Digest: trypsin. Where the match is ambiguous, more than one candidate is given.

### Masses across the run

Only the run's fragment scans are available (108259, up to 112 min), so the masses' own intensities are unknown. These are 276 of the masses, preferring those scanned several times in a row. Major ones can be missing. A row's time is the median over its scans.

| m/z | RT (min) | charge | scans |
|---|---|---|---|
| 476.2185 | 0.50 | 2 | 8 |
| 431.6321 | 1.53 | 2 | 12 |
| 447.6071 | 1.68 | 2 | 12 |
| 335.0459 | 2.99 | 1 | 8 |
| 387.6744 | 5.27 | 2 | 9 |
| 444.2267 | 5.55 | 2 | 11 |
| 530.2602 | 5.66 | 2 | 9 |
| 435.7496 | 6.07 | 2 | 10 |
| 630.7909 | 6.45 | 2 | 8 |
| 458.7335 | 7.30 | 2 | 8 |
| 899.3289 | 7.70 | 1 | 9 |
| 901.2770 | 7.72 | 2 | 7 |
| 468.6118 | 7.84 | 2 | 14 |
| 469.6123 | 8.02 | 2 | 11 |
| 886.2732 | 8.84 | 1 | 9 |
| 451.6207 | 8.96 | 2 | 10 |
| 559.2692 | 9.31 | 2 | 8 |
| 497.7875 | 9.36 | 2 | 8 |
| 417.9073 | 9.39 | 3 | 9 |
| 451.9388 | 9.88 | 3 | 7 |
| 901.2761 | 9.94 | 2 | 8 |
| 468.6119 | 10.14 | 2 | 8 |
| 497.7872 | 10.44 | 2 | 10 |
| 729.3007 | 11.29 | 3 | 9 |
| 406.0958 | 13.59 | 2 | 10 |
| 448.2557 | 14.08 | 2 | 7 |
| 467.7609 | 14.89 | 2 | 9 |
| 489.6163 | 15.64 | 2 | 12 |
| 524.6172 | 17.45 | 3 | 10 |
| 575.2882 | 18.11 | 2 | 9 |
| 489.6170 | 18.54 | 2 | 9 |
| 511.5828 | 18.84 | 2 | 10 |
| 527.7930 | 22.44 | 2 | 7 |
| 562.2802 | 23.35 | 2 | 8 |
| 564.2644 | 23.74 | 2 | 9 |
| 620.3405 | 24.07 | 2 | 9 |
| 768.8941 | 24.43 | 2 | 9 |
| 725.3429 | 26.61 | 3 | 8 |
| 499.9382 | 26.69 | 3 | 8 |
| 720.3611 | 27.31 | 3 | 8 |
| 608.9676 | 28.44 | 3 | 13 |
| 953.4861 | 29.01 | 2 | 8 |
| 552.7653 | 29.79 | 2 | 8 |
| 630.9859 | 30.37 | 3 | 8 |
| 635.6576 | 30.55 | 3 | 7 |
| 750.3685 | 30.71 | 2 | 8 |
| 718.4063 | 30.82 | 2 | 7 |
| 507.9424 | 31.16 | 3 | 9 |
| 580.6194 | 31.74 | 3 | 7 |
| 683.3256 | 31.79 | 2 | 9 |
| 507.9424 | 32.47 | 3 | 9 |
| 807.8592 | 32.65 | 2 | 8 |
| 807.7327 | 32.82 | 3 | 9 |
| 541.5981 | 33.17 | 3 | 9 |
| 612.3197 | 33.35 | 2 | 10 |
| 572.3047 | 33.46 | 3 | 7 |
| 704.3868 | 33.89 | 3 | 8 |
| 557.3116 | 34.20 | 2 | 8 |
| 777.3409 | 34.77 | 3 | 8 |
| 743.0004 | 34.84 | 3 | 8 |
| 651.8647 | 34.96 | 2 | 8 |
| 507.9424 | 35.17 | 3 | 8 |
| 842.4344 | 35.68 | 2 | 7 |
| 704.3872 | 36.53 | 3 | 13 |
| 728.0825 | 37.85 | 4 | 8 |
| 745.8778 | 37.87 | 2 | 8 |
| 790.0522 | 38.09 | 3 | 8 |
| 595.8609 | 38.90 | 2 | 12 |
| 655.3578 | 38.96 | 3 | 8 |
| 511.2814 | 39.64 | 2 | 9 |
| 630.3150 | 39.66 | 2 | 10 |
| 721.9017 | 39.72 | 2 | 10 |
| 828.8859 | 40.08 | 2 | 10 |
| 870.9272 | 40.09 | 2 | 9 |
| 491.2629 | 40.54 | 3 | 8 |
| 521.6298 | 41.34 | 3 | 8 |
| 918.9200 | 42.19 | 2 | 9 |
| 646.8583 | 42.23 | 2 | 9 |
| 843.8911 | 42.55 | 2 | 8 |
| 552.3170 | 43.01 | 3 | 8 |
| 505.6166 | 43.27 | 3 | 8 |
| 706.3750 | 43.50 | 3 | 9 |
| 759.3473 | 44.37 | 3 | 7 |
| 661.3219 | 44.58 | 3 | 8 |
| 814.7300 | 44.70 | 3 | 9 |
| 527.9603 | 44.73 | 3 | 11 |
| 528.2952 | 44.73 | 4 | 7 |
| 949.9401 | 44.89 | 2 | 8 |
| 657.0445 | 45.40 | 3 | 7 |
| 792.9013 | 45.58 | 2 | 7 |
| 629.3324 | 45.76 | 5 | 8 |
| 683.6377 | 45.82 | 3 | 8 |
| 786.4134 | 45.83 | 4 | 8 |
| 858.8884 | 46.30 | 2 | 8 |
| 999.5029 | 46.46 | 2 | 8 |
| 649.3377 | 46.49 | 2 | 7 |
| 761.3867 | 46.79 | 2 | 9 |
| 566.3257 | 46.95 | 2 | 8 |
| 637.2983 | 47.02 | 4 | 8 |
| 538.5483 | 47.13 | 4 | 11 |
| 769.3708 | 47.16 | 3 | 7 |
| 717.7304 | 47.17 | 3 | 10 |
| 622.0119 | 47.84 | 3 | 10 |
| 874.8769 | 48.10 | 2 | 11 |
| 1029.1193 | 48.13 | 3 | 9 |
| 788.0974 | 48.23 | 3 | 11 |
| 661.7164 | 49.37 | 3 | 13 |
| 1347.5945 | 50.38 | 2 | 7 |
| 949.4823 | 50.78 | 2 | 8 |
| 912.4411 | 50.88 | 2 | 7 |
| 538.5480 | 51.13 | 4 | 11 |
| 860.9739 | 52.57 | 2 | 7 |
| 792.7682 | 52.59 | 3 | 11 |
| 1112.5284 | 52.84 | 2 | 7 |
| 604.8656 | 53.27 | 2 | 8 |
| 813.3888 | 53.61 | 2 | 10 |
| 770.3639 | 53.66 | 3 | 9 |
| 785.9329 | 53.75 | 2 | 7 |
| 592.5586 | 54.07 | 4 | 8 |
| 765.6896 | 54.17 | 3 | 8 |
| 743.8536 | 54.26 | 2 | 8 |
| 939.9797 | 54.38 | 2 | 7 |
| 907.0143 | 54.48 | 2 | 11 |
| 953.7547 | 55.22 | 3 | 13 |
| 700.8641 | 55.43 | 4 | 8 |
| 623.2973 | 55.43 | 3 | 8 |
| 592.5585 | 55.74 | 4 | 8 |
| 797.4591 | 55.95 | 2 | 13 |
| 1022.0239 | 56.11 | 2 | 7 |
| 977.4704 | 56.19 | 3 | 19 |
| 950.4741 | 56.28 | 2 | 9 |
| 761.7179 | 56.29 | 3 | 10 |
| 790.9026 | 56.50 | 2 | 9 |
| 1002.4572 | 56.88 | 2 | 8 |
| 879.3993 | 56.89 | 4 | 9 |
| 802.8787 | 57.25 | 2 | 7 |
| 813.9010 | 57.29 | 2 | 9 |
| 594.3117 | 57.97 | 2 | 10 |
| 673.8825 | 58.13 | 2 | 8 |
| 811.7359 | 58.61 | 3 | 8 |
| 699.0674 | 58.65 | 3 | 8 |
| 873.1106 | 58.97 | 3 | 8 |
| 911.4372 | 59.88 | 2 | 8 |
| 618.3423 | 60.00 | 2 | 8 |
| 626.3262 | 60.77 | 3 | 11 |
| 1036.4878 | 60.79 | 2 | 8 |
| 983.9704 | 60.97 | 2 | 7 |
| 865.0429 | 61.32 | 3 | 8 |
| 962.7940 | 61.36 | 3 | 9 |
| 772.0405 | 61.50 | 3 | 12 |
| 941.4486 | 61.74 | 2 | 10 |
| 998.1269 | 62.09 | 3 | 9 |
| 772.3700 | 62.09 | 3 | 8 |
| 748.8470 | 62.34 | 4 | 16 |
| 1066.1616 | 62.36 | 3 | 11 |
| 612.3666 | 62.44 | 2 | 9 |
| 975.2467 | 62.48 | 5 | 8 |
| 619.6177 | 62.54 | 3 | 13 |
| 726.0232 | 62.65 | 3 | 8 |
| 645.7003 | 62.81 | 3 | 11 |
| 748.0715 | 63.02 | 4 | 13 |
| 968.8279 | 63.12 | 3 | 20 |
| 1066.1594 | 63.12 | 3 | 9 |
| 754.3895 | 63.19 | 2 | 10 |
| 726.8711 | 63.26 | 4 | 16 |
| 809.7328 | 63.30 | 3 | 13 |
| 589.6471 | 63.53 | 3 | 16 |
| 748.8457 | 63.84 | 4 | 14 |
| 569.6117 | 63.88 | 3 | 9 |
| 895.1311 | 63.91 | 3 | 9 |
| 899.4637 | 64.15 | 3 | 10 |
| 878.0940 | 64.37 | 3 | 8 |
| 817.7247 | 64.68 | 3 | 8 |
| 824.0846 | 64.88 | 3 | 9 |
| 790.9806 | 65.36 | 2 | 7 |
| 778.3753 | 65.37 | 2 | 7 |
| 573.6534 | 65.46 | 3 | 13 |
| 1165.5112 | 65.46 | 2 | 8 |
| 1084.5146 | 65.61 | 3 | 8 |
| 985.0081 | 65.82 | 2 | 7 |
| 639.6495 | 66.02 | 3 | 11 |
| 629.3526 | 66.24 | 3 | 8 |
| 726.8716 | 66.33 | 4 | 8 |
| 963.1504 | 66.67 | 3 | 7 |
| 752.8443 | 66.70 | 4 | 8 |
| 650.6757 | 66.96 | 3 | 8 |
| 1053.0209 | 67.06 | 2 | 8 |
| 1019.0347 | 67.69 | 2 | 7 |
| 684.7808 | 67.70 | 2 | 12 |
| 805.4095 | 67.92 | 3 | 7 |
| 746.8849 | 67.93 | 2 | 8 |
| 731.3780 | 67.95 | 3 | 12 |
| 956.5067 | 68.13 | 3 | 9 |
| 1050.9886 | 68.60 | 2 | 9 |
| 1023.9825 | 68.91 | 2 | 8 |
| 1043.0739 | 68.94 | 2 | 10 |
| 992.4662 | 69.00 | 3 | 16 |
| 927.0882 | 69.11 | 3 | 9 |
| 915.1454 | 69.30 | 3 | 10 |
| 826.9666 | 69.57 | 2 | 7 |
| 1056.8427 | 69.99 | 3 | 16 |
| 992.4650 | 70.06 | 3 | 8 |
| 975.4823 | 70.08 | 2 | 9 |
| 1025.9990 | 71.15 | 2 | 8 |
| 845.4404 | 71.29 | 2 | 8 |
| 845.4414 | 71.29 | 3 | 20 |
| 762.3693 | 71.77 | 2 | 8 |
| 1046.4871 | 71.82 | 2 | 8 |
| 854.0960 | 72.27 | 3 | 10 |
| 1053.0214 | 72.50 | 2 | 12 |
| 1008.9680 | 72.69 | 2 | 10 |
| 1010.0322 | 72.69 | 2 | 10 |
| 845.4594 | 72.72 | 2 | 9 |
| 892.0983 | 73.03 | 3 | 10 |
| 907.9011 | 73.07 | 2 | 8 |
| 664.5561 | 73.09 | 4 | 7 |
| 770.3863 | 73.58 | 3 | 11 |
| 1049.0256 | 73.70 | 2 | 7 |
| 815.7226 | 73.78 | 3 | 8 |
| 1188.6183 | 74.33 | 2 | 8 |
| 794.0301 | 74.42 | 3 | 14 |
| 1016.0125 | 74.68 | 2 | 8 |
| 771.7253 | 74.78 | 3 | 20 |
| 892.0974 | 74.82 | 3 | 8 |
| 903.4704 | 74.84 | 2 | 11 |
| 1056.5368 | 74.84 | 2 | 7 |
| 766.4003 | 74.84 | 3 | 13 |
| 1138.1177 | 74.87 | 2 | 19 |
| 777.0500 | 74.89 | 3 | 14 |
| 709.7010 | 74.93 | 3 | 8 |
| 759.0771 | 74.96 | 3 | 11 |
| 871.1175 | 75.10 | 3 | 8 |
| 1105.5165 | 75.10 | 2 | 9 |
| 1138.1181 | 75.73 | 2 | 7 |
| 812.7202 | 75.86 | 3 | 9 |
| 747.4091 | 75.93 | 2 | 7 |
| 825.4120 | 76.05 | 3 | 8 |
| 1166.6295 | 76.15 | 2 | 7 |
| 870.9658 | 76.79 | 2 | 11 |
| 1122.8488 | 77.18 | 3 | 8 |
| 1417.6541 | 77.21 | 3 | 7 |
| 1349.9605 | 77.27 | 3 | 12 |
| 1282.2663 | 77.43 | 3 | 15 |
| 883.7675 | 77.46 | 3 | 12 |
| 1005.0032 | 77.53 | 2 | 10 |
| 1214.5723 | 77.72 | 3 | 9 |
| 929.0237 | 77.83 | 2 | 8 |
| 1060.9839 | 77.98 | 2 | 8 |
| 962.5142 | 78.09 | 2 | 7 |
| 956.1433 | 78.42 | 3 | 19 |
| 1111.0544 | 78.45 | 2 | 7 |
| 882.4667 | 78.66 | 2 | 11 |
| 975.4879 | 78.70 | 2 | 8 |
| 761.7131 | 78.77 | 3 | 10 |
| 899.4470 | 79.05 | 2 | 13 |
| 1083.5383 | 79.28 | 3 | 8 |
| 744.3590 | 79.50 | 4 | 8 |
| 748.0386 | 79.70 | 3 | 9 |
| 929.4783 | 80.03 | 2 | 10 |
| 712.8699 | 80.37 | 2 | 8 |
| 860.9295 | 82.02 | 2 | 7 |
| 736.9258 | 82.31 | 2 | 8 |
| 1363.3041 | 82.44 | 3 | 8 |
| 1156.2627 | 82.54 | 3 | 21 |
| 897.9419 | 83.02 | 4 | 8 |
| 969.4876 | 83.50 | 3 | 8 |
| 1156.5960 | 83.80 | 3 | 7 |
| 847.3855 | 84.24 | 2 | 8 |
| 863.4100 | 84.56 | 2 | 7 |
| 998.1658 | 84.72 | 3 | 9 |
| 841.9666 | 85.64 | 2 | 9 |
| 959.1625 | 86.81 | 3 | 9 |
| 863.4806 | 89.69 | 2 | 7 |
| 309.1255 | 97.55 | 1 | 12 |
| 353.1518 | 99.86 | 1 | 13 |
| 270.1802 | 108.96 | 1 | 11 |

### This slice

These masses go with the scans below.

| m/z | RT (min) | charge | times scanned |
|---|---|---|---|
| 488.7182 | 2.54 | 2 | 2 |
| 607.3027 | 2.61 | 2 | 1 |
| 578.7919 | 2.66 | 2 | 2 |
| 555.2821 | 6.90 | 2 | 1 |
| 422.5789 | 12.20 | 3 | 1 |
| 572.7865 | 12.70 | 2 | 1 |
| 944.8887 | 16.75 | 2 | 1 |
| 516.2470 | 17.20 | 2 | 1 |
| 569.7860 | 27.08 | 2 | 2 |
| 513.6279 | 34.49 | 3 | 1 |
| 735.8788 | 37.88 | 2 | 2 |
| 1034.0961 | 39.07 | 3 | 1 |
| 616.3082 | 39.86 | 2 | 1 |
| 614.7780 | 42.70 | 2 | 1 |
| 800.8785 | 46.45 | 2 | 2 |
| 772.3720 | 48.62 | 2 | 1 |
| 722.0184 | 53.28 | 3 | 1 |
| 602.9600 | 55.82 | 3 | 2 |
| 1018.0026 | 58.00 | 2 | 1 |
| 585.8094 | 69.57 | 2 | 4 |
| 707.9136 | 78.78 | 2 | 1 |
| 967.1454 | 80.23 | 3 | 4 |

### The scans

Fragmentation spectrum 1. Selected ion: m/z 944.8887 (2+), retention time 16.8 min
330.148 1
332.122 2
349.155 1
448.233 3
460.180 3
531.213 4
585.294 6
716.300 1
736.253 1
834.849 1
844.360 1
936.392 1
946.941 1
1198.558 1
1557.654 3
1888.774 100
Interpretation: MAEQAC(cam)ETYGYHVSDK - 90%
Peak assignments: 448.233: y4 | 585.294: y5 | 1557.654: y13 | 332.122: b3 | 460.180: b4 | 531.213: b5 | 834.849: y14-H2O++ | 936.392: p-NH3++

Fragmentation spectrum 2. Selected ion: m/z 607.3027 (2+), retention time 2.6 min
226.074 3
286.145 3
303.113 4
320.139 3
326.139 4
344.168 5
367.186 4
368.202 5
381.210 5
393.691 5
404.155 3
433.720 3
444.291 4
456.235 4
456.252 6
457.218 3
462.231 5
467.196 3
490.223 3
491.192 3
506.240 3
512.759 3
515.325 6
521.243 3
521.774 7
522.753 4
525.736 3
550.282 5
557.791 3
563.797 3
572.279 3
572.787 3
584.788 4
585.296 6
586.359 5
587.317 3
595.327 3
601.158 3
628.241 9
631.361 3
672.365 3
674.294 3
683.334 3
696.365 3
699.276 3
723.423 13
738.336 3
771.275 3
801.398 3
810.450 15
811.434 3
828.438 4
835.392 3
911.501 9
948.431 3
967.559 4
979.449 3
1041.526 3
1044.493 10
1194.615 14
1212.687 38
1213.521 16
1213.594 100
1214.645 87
Interpretation: (cam)-GGMTSHAAVVAR - 70%; or GGM(cam)TSHAAVVAR - 10%; or something unlisted - 20%
The site of the modification is ambiguous.
Peak assignments for the first candidate: 444.291: y4 | 515.325: y5 | 586.359: y6 | 723.423: y7 | 810.450: y8 | 911.501: y9 | 456.252: y9++ | 521.774: y10++ | 550.282: y11++ | 303.113: b3 | 404.155: b4 | 491.192: b5 | 628.241: b6 | 699.276: b7 | 512.759: y10-H2O++ | 1213.594: p

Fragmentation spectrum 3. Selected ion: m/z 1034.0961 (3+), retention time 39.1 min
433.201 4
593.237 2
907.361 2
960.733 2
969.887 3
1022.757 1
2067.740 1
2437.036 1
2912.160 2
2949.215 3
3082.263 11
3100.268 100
Interpretation: TSMIC(cam)AGGDGVISSC(cam)NGDSGGPLNC(cam)QASDGR - 60%; or something unlisted - 40%
Peak assignments: 907.361: y8 | 969.887: y19++ | 2437.036: y25 | 2912.160: y29 | 433.201: b4 | 593.237: b5 | 3100.268: p

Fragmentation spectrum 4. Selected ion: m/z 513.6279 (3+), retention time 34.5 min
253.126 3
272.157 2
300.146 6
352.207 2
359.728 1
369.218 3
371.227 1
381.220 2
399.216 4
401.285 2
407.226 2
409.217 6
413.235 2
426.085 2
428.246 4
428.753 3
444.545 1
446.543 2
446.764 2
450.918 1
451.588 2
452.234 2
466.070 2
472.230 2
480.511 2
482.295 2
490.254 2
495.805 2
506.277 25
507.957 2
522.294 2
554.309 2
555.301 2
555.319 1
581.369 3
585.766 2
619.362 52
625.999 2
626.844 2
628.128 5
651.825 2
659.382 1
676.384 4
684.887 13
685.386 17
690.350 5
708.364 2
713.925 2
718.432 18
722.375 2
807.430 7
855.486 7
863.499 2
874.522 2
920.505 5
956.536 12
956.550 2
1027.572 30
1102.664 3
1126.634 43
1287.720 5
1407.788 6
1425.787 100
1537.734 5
Interpretation: LGELVATHVIPRPH - 99%
Peak assignments: 253.126: y2 | 506.277: y4 | 619.362: y5 | 718.432: y6 | 855.486: y7 | 428.246: y7++ | 956.536: y8 | 1027.572: y9 | 1126.634: y10 | 684.887: y12++ | 1425.787: y13 | 413.235: b4 | 920.505: b9 | 555.319: y10-NH3++ | 676.384: y12-NH3++ | 1407.788: y13-H2O | 272.157: a3 | 507.957: p-NH3+++ | 409.217: int(VATH) | 685.386: y12++ M+1

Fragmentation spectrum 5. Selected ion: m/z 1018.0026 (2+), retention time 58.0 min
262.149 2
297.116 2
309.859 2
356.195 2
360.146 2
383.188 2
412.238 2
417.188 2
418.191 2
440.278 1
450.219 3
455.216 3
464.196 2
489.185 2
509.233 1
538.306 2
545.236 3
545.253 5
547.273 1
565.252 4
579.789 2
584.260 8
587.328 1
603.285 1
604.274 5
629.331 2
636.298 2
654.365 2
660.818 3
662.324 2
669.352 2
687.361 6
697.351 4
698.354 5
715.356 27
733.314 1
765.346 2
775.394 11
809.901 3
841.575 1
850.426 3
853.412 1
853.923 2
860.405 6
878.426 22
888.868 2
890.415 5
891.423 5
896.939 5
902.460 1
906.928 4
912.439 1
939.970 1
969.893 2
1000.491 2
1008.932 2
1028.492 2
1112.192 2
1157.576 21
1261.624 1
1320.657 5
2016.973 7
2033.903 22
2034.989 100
Interpretation: EISSQGIYPAVDPLDSTSR - 99%
Peak assignments: 262.149: y2 | 450.219: y4 | 565.252: y5 | 775.394: y7 | 890.415: y8 | 1157.576: y11 | 1320.657: y12 | 660.818: y12++ | 809.901: y15++ | 853.412: y16++ | 896.939: y17++ | 417.188: b4 | 545.253: b5 | 715.356: b7 | 878.426: b8 | 584.260: b6-H2O | 697.351: b7-H2O | 860.405: b8-H2O | 1028.492: b10-H2O | 687.361: a7 | 850.426: a8 | 2034.989: p | 360.146: int(SSQG) | 383.188: int(PAVD) | 891.423: y8 M+1

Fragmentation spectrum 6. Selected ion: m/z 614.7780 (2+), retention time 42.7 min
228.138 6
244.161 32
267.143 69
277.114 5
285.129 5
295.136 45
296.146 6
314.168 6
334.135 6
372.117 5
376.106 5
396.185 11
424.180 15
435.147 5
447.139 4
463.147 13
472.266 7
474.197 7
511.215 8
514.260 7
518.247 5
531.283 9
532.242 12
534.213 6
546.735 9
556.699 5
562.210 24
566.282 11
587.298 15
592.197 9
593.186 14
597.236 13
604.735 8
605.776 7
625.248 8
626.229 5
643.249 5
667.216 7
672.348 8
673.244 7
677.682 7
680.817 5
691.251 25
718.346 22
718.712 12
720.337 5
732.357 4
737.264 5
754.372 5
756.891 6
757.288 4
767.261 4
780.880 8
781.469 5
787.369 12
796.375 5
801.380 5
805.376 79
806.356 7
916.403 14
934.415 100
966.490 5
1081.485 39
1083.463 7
Interpretation: FFESMDEVPK - 99%
Peak assignments: 587.298: y5 | 718.346: y6 | 805.376: y7 | 934.415: y8 | 1081.485: y9 | 424.180: b3 | 511.215: b4 | 757.288: b6 | 787.369: y7-H2O | 916.403: y8-H2O | 532.242: y9-H2O++ | 396.185: a3 | 605.776: p-H2O++ | 463.147: int(ESMD)

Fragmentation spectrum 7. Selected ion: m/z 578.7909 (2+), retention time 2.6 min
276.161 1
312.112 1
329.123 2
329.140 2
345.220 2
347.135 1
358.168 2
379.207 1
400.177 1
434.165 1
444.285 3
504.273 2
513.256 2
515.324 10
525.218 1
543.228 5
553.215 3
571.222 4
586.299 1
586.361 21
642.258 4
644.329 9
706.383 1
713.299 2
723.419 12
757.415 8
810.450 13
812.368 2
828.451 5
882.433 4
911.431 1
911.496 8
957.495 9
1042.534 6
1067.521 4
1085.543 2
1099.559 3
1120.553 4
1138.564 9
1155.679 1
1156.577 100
Interpretation: GGMTSHAAVVAR - 99%
Peak assignments: 345.220: y3 | 444.285: y4 | 515.324: y5 | 586.361: y6 | 723.419: y7 | 810.450: y8 | 911.496: y9 | 1042.534: y10 | 1099.559: y11 | 347.135: b4 | 434.165: b5 | 571.222: b6 | 642.258: b7 | 713.299: b8 | 812.368: b9 | 911.431: b10 | 706.383: y7-NH3 | 513.256: y10-NH3++ | 329.123: b4-H2O | 553.215: b6-H2O | 543.228: a6 | 1156.577: p | 379.207: int(HAAV)

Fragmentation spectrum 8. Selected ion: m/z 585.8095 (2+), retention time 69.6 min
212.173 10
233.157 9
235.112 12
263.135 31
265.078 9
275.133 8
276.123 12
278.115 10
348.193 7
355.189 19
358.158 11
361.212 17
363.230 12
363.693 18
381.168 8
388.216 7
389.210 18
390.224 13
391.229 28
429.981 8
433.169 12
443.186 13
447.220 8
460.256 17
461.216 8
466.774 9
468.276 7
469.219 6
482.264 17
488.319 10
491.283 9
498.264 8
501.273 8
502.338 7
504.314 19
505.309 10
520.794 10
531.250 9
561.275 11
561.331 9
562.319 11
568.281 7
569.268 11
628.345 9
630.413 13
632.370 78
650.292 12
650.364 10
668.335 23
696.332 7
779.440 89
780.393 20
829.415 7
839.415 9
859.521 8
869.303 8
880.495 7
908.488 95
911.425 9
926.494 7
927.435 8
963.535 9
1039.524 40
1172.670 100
Interpretation: KYVIGAFEML - 99%
Peak assignments: 780.393: y7 | 391.229: b3 | 504.314: b4 | 561.331: b5 | 632.370: b6 | 779.440: b7 | 390.224: b7++ | 908.488: b8 | 1039.524: b9 | 275.133: b2-NH3 | 363.230: a3

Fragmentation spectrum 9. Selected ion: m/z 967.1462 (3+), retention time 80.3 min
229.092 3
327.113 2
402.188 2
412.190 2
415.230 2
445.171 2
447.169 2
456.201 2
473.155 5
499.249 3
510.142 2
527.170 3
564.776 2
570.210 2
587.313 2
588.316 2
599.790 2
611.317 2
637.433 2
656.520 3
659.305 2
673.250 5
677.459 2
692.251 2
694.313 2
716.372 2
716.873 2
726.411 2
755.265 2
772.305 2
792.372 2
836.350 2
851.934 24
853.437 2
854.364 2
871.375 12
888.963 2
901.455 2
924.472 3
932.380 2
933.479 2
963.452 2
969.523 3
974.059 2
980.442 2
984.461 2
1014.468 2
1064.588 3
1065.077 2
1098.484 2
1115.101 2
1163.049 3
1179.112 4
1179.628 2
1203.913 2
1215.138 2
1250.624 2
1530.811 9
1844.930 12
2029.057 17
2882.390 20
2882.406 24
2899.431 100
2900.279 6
Interpretation: NNDEAEVVLAAAGDVPTQEIMAASDKLK - 90%
Peak assignments: 716.372: y13++ | 1530.811: y14 | 851.934: y16++ | 1844.930: y18 | 2029.057: y20 | 229.092: b2 | 473.155: b4 | 772.305: b7 | 871.375: b8 | 984.461: b9 | 527.170: b5-NH3 | 2899.431: p | 716.873: y13++ M+1

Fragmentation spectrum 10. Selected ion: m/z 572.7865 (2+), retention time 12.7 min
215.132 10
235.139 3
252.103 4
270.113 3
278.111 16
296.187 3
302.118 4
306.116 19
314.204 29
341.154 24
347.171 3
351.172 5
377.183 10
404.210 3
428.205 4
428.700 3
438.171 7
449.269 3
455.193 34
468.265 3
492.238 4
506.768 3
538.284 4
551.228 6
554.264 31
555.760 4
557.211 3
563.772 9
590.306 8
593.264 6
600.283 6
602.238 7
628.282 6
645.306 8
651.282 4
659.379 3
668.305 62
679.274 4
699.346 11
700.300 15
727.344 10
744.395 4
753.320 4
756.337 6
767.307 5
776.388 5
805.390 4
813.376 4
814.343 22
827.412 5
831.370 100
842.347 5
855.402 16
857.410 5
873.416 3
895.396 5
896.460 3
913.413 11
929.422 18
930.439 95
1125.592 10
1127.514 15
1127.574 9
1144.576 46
Interpretation: TIVYNVNHQG - 99%
Peak assignments: 341.154: y3 | 455.193: y4 | 554.264: y5 | 668.305: y6 | 831.370: y7 | 930.439: y8 | 314.204: b3 | 438.171: y4-NH3 | 651.282: y6-NH3 | 814.343: y7-NH3 | 913.413: y8-NH3 | 563.772: p-H2O++ | 278.111: int(YN) | 351.172: int(VNH)

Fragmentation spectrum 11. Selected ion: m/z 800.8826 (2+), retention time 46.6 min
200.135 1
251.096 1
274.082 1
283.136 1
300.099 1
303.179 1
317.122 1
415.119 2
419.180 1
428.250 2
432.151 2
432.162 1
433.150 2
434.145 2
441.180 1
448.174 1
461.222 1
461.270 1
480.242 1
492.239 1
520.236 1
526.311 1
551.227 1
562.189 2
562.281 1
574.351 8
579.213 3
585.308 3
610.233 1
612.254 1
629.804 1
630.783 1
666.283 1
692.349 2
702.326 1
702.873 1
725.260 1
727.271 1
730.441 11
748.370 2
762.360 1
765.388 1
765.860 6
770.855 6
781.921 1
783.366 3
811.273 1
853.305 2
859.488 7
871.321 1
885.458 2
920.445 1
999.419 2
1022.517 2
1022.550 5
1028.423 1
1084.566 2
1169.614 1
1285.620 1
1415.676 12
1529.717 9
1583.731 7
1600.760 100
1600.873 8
Interpretation: AGM(cam)DFYEGVLEGKK - 30%; or (cam)-AGMDFYEGVLEGKK - 15%; or something unlisted - 55%
The site of the modification is ambiguous.
Peak assignments for the first candidate: 461.270: y4 | 574.351: y5 | 730.441: y7 | 859.488: y8 | 1022.550: y9 | 1169.614: y10 | 585.308: y10++ | 1529.717: y13 | 317.122: b3 | 432.151: b4 | 579.213: b5 | 871.321: b7 | 853.305: b7-H2O | 551.227: a5 | 1600.760: p

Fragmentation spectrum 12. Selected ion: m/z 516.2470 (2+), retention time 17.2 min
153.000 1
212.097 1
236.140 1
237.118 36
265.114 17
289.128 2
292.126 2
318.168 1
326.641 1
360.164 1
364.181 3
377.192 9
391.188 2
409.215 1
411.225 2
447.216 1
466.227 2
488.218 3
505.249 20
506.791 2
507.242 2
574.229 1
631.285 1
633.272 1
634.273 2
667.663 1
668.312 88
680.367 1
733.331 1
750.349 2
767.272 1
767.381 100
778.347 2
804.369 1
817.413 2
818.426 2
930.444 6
Interpretation: TYVYQAMR - 99%
Peak assignments: 377.192: y3 | 505.249: y4 | 668.312: y5 | 767.381: y6 | 930.444: y7 | 265.114: b2 | 364.181: b3 | 289.128: y2-NH3 | 360.164: y3-NH3 | 488.218: y4-NH3 | 750.349: y6-NH3 | 237.118: a2 | 507.242: p-H2O++ | 292.126: int(YQ)

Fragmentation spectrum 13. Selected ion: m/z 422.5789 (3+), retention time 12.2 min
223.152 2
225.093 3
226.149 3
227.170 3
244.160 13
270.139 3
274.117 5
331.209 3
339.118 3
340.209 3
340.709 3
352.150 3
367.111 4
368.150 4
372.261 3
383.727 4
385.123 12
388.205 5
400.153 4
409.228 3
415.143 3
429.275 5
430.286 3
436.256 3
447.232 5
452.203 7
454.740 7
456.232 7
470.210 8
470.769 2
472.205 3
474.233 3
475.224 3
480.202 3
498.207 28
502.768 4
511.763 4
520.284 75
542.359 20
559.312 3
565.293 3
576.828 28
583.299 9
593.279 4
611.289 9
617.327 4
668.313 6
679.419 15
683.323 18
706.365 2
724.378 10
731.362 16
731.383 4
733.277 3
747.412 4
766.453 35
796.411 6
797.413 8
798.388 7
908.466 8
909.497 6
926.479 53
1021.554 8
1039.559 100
Interpretation: IILC(cam)SHLGKPK - 99%
Peak assignments: 244.160: y2 | 372.261: y3 | 429.275: y4 | 542.359: y5 | 679.419: y6 | 340.209: y6++ | 766.453: y7 | 383.727: y7++ | 926.479: y8 | 1039.559: y9 | 520.284: y9++ | 576.828: y10++ | 227.170: b2 | 724.378: b6 | 908.466: y8-H2O | 454.740: y8-H2O++ | 1021.554: y9-H2O | 511.763: y9-NH3++ | 706.365: b6-H2O | 385.123: int(C(cam)SH) | 474.233: int(ILC(cam)S) | 498.207: int(LC(cam)SH)

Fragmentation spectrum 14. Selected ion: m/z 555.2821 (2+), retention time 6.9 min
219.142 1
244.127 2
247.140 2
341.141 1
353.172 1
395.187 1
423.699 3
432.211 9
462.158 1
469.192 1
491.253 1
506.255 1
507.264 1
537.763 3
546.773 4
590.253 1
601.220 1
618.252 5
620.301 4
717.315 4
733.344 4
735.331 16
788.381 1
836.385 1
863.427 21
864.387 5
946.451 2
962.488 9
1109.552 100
Interpretation: FVKDNEMVK - 99%
Peak assignments: 506.255: y4 | 620.301: y5 | 735.331: y6 | 863.427: y7 | 432.211: y7++ | 962.488: y8 | 247.140: b2 | 733.344: b6 | 864.387: b7 | 717.315: y6-H2O | 423.699: b7-H2O++ | 946.451: b8-NH3 | 836.385: a7 | 546.773: p-NH3++ | 1109.552: p | 244.127: int(KD)

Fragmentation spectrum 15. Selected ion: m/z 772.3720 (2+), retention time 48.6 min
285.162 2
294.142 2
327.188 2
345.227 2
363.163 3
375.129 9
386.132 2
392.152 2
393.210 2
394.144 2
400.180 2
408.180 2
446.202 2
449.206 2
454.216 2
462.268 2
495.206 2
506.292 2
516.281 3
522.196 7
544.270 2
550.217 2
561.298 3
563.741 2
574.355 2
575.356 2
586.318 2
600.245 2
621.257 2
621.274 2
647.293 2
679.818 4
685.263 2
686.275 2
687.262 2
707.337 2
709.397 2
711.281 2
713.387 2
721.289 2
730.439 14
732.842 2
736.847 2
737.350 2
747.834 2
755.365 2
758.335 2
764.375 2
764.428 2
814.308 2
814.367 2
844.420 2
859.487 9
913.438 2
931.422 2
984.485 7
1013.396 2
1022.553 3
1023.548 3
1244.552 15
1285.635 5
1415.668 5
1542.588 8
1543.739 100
Interpretation: AGMDFYEGVLEGKK - 95%
Peak assignments: 574.355: y5 | 730.439: y7 | 859.487: y8 | 1022.553: y9 | 1415.668: y12 | 736.847: y13++ | 375.129: b4 | 522.196: b5 | 685.263: b6 | 814.308: b7 | 1543.739: p | 737.350: y13++ M+1 | 1023.548: y9 M+1

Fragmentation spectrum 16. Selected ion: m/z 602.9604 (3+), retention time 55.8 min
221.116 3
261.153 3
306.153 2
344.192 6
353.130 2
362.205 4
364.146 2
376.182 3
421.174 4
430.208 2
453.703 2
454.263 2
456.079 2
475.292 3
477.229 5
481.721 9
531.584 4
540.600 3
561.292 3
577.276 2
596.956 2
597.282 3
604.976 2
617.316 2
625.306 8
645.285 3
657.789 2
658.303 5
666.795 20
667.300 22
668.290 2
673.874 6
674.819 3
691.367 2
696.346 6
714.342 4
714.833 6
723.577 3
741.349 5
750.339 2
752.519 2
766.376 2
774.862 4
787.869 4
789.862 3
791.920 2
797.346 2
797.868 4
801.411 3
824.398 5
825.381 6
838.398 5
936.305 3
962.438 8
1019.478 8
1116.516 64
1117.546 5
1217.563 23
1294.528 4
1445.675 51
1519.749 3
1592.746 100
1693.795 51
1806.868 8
Interpretation: ITFLDTPGHEAFTAMR - 99%
Peak assignments: 306.153: y2 | 625.306: y5 | 696.346: y6 | 825.381: y7 | 962.438: y8 | 481.721: y8++ | 1019.478: y9 | 1116.516: y10 | 1217.563: y11 | 666.795: y12++ | 1445.675: y13 | 1592.746: y14 | 531.584: y14+++ | 1693.795: y15 | 362.205: b3 | 475.292: b4 | 691.367: b6 | 657.789: y12-H2O++ | 658.303: y12-NH3++ | 714.342: y13-H2O++ | 714.833: y13-NH3++ | 787.869: y14-H2O++ | 838.398: y15-H2O++ | 344.192: b3-H2O | 596.956: p-H2O+++ | 597.282: p-NH3+++ | 1806.868: p | 376.182: int(FLD) | 477.229: int(TFLD) | 667.300: y12++ M+1

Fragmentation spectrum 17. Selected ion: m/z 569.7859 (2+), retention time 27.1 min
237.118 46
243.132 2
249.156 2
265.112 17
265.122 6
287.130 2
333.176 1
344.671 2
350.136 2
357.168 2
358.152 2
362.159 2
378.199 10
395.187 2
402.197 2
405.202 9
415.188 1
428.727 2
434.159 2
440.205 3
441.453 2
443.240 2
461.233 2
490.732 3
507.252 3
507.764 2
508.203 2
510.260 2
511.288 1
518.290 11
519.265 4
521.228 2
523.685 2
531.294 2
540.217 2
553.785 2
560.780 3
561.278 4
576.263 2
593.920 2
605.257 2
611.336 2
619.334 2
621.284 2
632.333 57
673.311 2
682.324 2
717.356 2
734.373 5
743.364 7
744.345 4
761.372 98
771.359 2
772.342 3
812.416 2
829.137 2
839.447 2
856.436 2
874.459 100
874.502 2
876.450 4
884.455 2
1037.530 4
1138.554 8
Interpretation: TYIENLTER - 99%
Peak assignments: 405.202: y3 | 518.290: y4 | 632.333: y5 | 761.372: y6 | 874.459: y7 | 1037.530: y8 | 519.265: y8++ | 265.122: b2 | 378.199: b3 | 507.252: b4 | 621.284: b5 | 734.373: b6 | 287.130: y2-NH3 | 743.364: y6-H2O | 744.345: y6-NH3 | 856.436: y7-H2O | 428.727: y7-H2O++ | 510.260: y8-H2O++ | 717.356: b6-NH3 | 560.780: p-H2O++ | 561.278: p-NH3++ | 243.132: int(IE)

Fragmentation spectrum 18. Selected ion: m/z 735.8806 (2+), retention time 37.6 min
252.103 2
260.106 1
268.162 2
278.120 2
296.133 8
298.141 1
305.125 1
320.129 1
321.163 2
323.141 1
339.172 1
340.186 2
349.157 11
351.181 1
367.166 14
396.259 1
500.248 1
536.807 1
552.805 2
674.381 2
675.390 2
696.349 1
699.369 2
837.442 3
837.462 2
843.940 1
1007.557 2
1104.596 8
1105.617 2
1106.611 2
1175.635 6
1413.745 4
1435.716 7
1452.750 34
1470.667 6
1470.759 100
Interpretation: GHTAPGLYSVLAER - 90%
Peak assignments: 674.381: y6 | 837.442: y7 | 1007.557: y9 | 1104.596: y10 | 552.805: y10++ | 1175.635: y11 | 1413.745: y13 | 296.133: b3 | 367.166: b4 | 278.120: b3-H2O | 349.157: b4-H2O | 1470.759: p | 268.162: int(PGL)

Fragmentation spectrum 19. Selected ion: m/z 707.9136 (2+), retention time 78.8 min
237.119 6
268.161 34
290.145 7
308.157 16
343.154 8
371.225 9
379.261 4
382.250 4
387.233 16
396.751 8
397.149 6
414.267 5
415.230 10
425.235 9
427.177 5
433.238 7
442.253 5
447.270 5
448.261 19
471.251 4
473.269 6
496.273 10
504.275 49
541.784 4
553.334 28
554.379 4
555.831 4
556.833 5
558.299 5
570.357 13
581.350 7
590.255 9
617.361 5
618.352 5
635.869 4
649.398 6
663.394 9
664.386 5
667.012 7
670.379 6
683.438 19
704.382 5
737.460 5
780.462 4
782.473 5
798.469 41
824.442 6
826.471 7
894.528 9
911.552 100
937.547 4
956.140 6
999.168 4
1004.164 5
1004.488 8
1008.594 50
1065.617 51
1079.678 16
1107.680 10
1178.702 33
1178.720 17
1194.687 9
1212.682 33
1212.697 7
Interpretation: IKITNIDIPVAFA - 99%
Peak assignments: 237.119: y2 | 308.157: y3 | 504.275: y5 | 617.361: y6 | 570.357: b5 | 683.438: b6 | 798.469: b7 | 911.552: b8 | 1008.594: b9 | 1107.680: b10 | 1178.720: b11 | 663.394: b12++ | 553.334: b5-NH3 | 780.462: b7-H2O | 894.528: b8-NH3 | 447.270: b8-H2O++ | 581.350: b11-NH3++ | 1079.678: a10 | 268.161: int(PVA) | 415.230: int(PVAF) | 425.235: int(DIPV)

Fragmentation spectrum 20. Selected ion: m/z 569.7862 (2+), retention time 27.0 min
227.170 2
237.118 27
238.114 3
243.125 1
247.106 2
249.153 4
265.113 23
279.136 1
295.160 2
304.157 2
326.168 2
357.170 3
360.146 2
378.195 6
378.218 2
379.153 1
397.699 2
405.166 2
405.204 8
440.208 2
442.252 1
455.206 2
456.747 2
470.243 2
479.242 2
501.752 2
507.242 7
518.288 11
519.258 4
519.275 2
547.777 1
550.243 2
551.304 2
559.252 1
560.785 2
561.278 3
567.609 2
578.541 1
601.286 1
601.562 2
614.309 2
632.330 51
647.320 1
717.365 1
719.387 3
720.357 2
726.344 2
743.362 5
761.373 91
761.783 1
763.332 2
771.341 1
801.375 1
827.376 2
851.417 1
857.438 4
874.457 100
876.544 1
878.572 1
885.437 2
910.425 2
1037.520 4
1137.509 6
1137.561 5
The same precursor as scan 17 and at about the same time. Recurring here: scan 17's b4, y3, y4, y5, y6, y7, y8 and y8++.
Interpretation: TYIENLTER - 99%
Peak assignments: 304.157: y2 | 405.204: y3 | 518.288: y4 | 632.330: y5 | 761.373: y6 | 874.457: y7 | 1037.520: y8 | 519.258: y8++ | 265.113: b2 | 378.195: b3 | 507.242: b4 | 743.362: y6-H2O | 857.438: y7-NH3 | 247.106: b2-H2O | 237.118: a2 | 560.785: p-H2O++ | 561.278: p-NH3++

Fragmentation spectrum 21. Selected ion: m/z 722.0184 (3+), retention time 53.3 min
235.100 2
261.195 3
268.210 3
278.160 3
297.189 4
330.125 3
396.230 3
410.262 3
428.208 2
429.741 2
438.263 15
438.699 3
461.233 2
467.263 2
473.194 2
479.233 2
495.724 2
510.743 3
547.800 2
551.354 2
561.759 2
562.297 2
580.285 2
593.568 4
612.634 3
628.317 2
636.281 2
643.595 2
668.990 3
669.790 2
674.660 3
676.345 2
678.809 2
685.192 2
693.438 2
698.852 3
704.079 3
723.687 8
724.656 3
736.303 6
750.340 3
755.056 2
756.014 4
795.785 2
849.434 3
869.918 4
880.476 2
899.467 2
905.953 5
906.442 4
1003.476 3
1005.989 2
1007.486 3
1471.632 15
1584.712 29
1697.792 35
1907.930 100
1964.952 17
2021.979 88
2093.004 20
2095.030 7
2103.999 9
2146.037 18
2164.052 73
Interpretation: AAGGPILLDFSDKENISC(cam)EK - 99%
Peak assignments: 750.340: y6 | 1007.486: y8 | 561.759: y9++ | 678.809: y11++ | 1471.632: y12 | 1584.712: y13 | 1697.792: y14 | 905.953: y15++ | 1907.930: y16 | 1964.952: y17 | 2021.979: y18 | 674.660: y18+++ | 2093.004: y19 | 467.263: b6 | 693.438: b8 | 495.724: y8-NH3++ | 669.790: y11-H2O++ | 698.852: b14-H2O++ | 2164.052: p

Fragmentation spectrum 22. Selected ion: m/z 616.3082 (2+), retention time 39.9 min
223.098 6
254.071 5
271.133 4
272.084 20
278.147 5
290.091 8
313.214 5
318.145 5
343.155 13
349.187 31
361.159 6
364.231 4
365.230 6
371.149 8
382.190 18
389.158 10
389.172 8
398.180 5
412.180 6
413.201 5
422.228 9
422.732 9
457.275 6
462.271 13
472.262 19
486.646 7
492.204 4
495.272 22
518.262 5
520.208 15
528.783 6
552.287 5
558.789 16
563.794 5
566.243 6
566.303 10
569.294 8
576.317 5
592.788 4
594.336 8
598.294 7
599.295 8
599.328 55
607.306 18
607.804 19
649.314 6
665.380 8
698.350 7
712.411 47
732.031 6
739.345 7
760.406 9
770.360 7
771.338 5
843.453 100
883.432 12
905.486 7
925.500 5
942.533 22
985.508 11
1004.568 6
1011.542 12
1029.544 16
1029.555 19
Interpretation: DSSVMLHLAMK - 99%
Peak assignments: 278.147: y2 | 349.187: y3 | 462.271: y4 | 599.328: y5 | 712.411: y6 | 843.453: y7 | 422.228: y7++ | 942.533: y8 | 1029.555: y9 | 558.789: y10++ | 290.091: b3 | 389.172: b4 | 520.208: b5 | 770.360: b7 | 883.432: b8 | 925.500: y8-NH3 | 1011.542: y9-H2O | 272.084: b3-H2O | 371.149: b4-H2O | 607.306: p-H2O++ | 607.804: p-NH3++ | 318.145: int(SVM) | 364.231: int(LHL) | 382.190: int(MLH) | 495.272: int(MLHL) | 422.732: y7++ M+1

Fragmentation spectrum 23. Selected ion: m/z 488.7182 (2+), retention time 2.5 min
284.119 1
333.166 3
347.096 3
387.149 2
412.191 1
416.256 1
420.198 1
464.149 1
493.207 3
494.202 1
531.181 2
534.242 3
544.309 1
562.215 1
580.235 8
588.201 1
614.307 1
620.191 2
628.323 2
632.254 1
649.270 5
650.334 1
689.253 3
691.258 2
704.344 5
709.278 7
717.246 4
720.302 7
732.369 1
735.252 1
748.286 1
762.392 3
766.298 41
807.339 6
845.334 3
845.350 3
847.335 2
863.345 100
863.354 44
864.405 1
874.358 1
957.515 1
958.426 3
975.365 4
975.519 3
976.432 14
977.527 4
Interpretation: IPGESC(cam)GEK - 95%
Peak assignments: 493.207: y4 | 580.235: y5 | 709.278: y6 | 766.298: y7 | 863.354: y8 | 748.286: y7-H2O | 845.334: y8-H2O | 976.432: p | 531.181: int(PGESC(cam)) | 588.201: int(PGESC(cam)G)

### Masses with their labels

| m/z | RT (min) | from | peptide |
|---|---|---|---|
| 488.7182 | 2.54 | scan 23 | IPGESC(cam)GEK |
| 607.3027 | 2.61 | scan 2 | (cam)-GGMTSHAAVVAR (uncertain) |
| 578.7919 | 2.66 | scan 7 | GGMTSHAAVVAR |
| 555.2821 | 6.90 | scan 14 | FVKDNEMVK |
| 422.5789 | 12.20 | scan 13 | IILC(cam)SHLGKPK |
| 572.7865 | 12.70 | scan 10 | TIVYNVNHQG |
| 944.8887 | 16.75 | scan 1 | MAEQAC(cam)ETYGYHVSDK |
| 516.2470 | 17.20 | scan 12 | TYVYQAMR |
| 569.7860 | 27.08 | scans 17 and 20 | TYIENLTER |
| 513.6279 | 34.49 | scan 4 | LGELVATHVIPRPH |
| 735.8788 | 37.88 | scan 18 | GHTAPGLYSVLAER |
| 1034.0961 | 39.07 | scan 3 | TSMIC(cam)AGGDGVISSC(cam)NGDSGGPLNC(cam)QASDGR (uncertain) |
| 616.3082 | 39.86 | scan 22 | DSSVMLHLAMK |
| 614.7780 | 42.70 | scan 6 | FFESMDEVPK |
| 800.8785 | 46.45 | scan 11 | AGM(cam)DFYEGVLEGKK (only a guess) |
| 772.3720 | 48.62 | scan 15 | AGMDFYEGVLEGKK |
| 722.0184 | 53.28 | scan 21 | AAGGPILLDFSDKENISC(cam)EK |
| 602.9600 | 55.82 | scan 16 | ITFLDTPGHEAFTAMR |
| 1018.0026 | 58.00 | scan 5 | EISSQGIYPAVDPLDSTSR |
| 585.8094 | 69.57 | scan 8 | KYVIGAFEML |
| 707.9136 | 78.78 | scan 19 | IKITNIDIPVAFA |
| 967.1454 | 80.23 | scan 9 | NNDEAEVVLAAAGDVPTQEIMAASDKLK |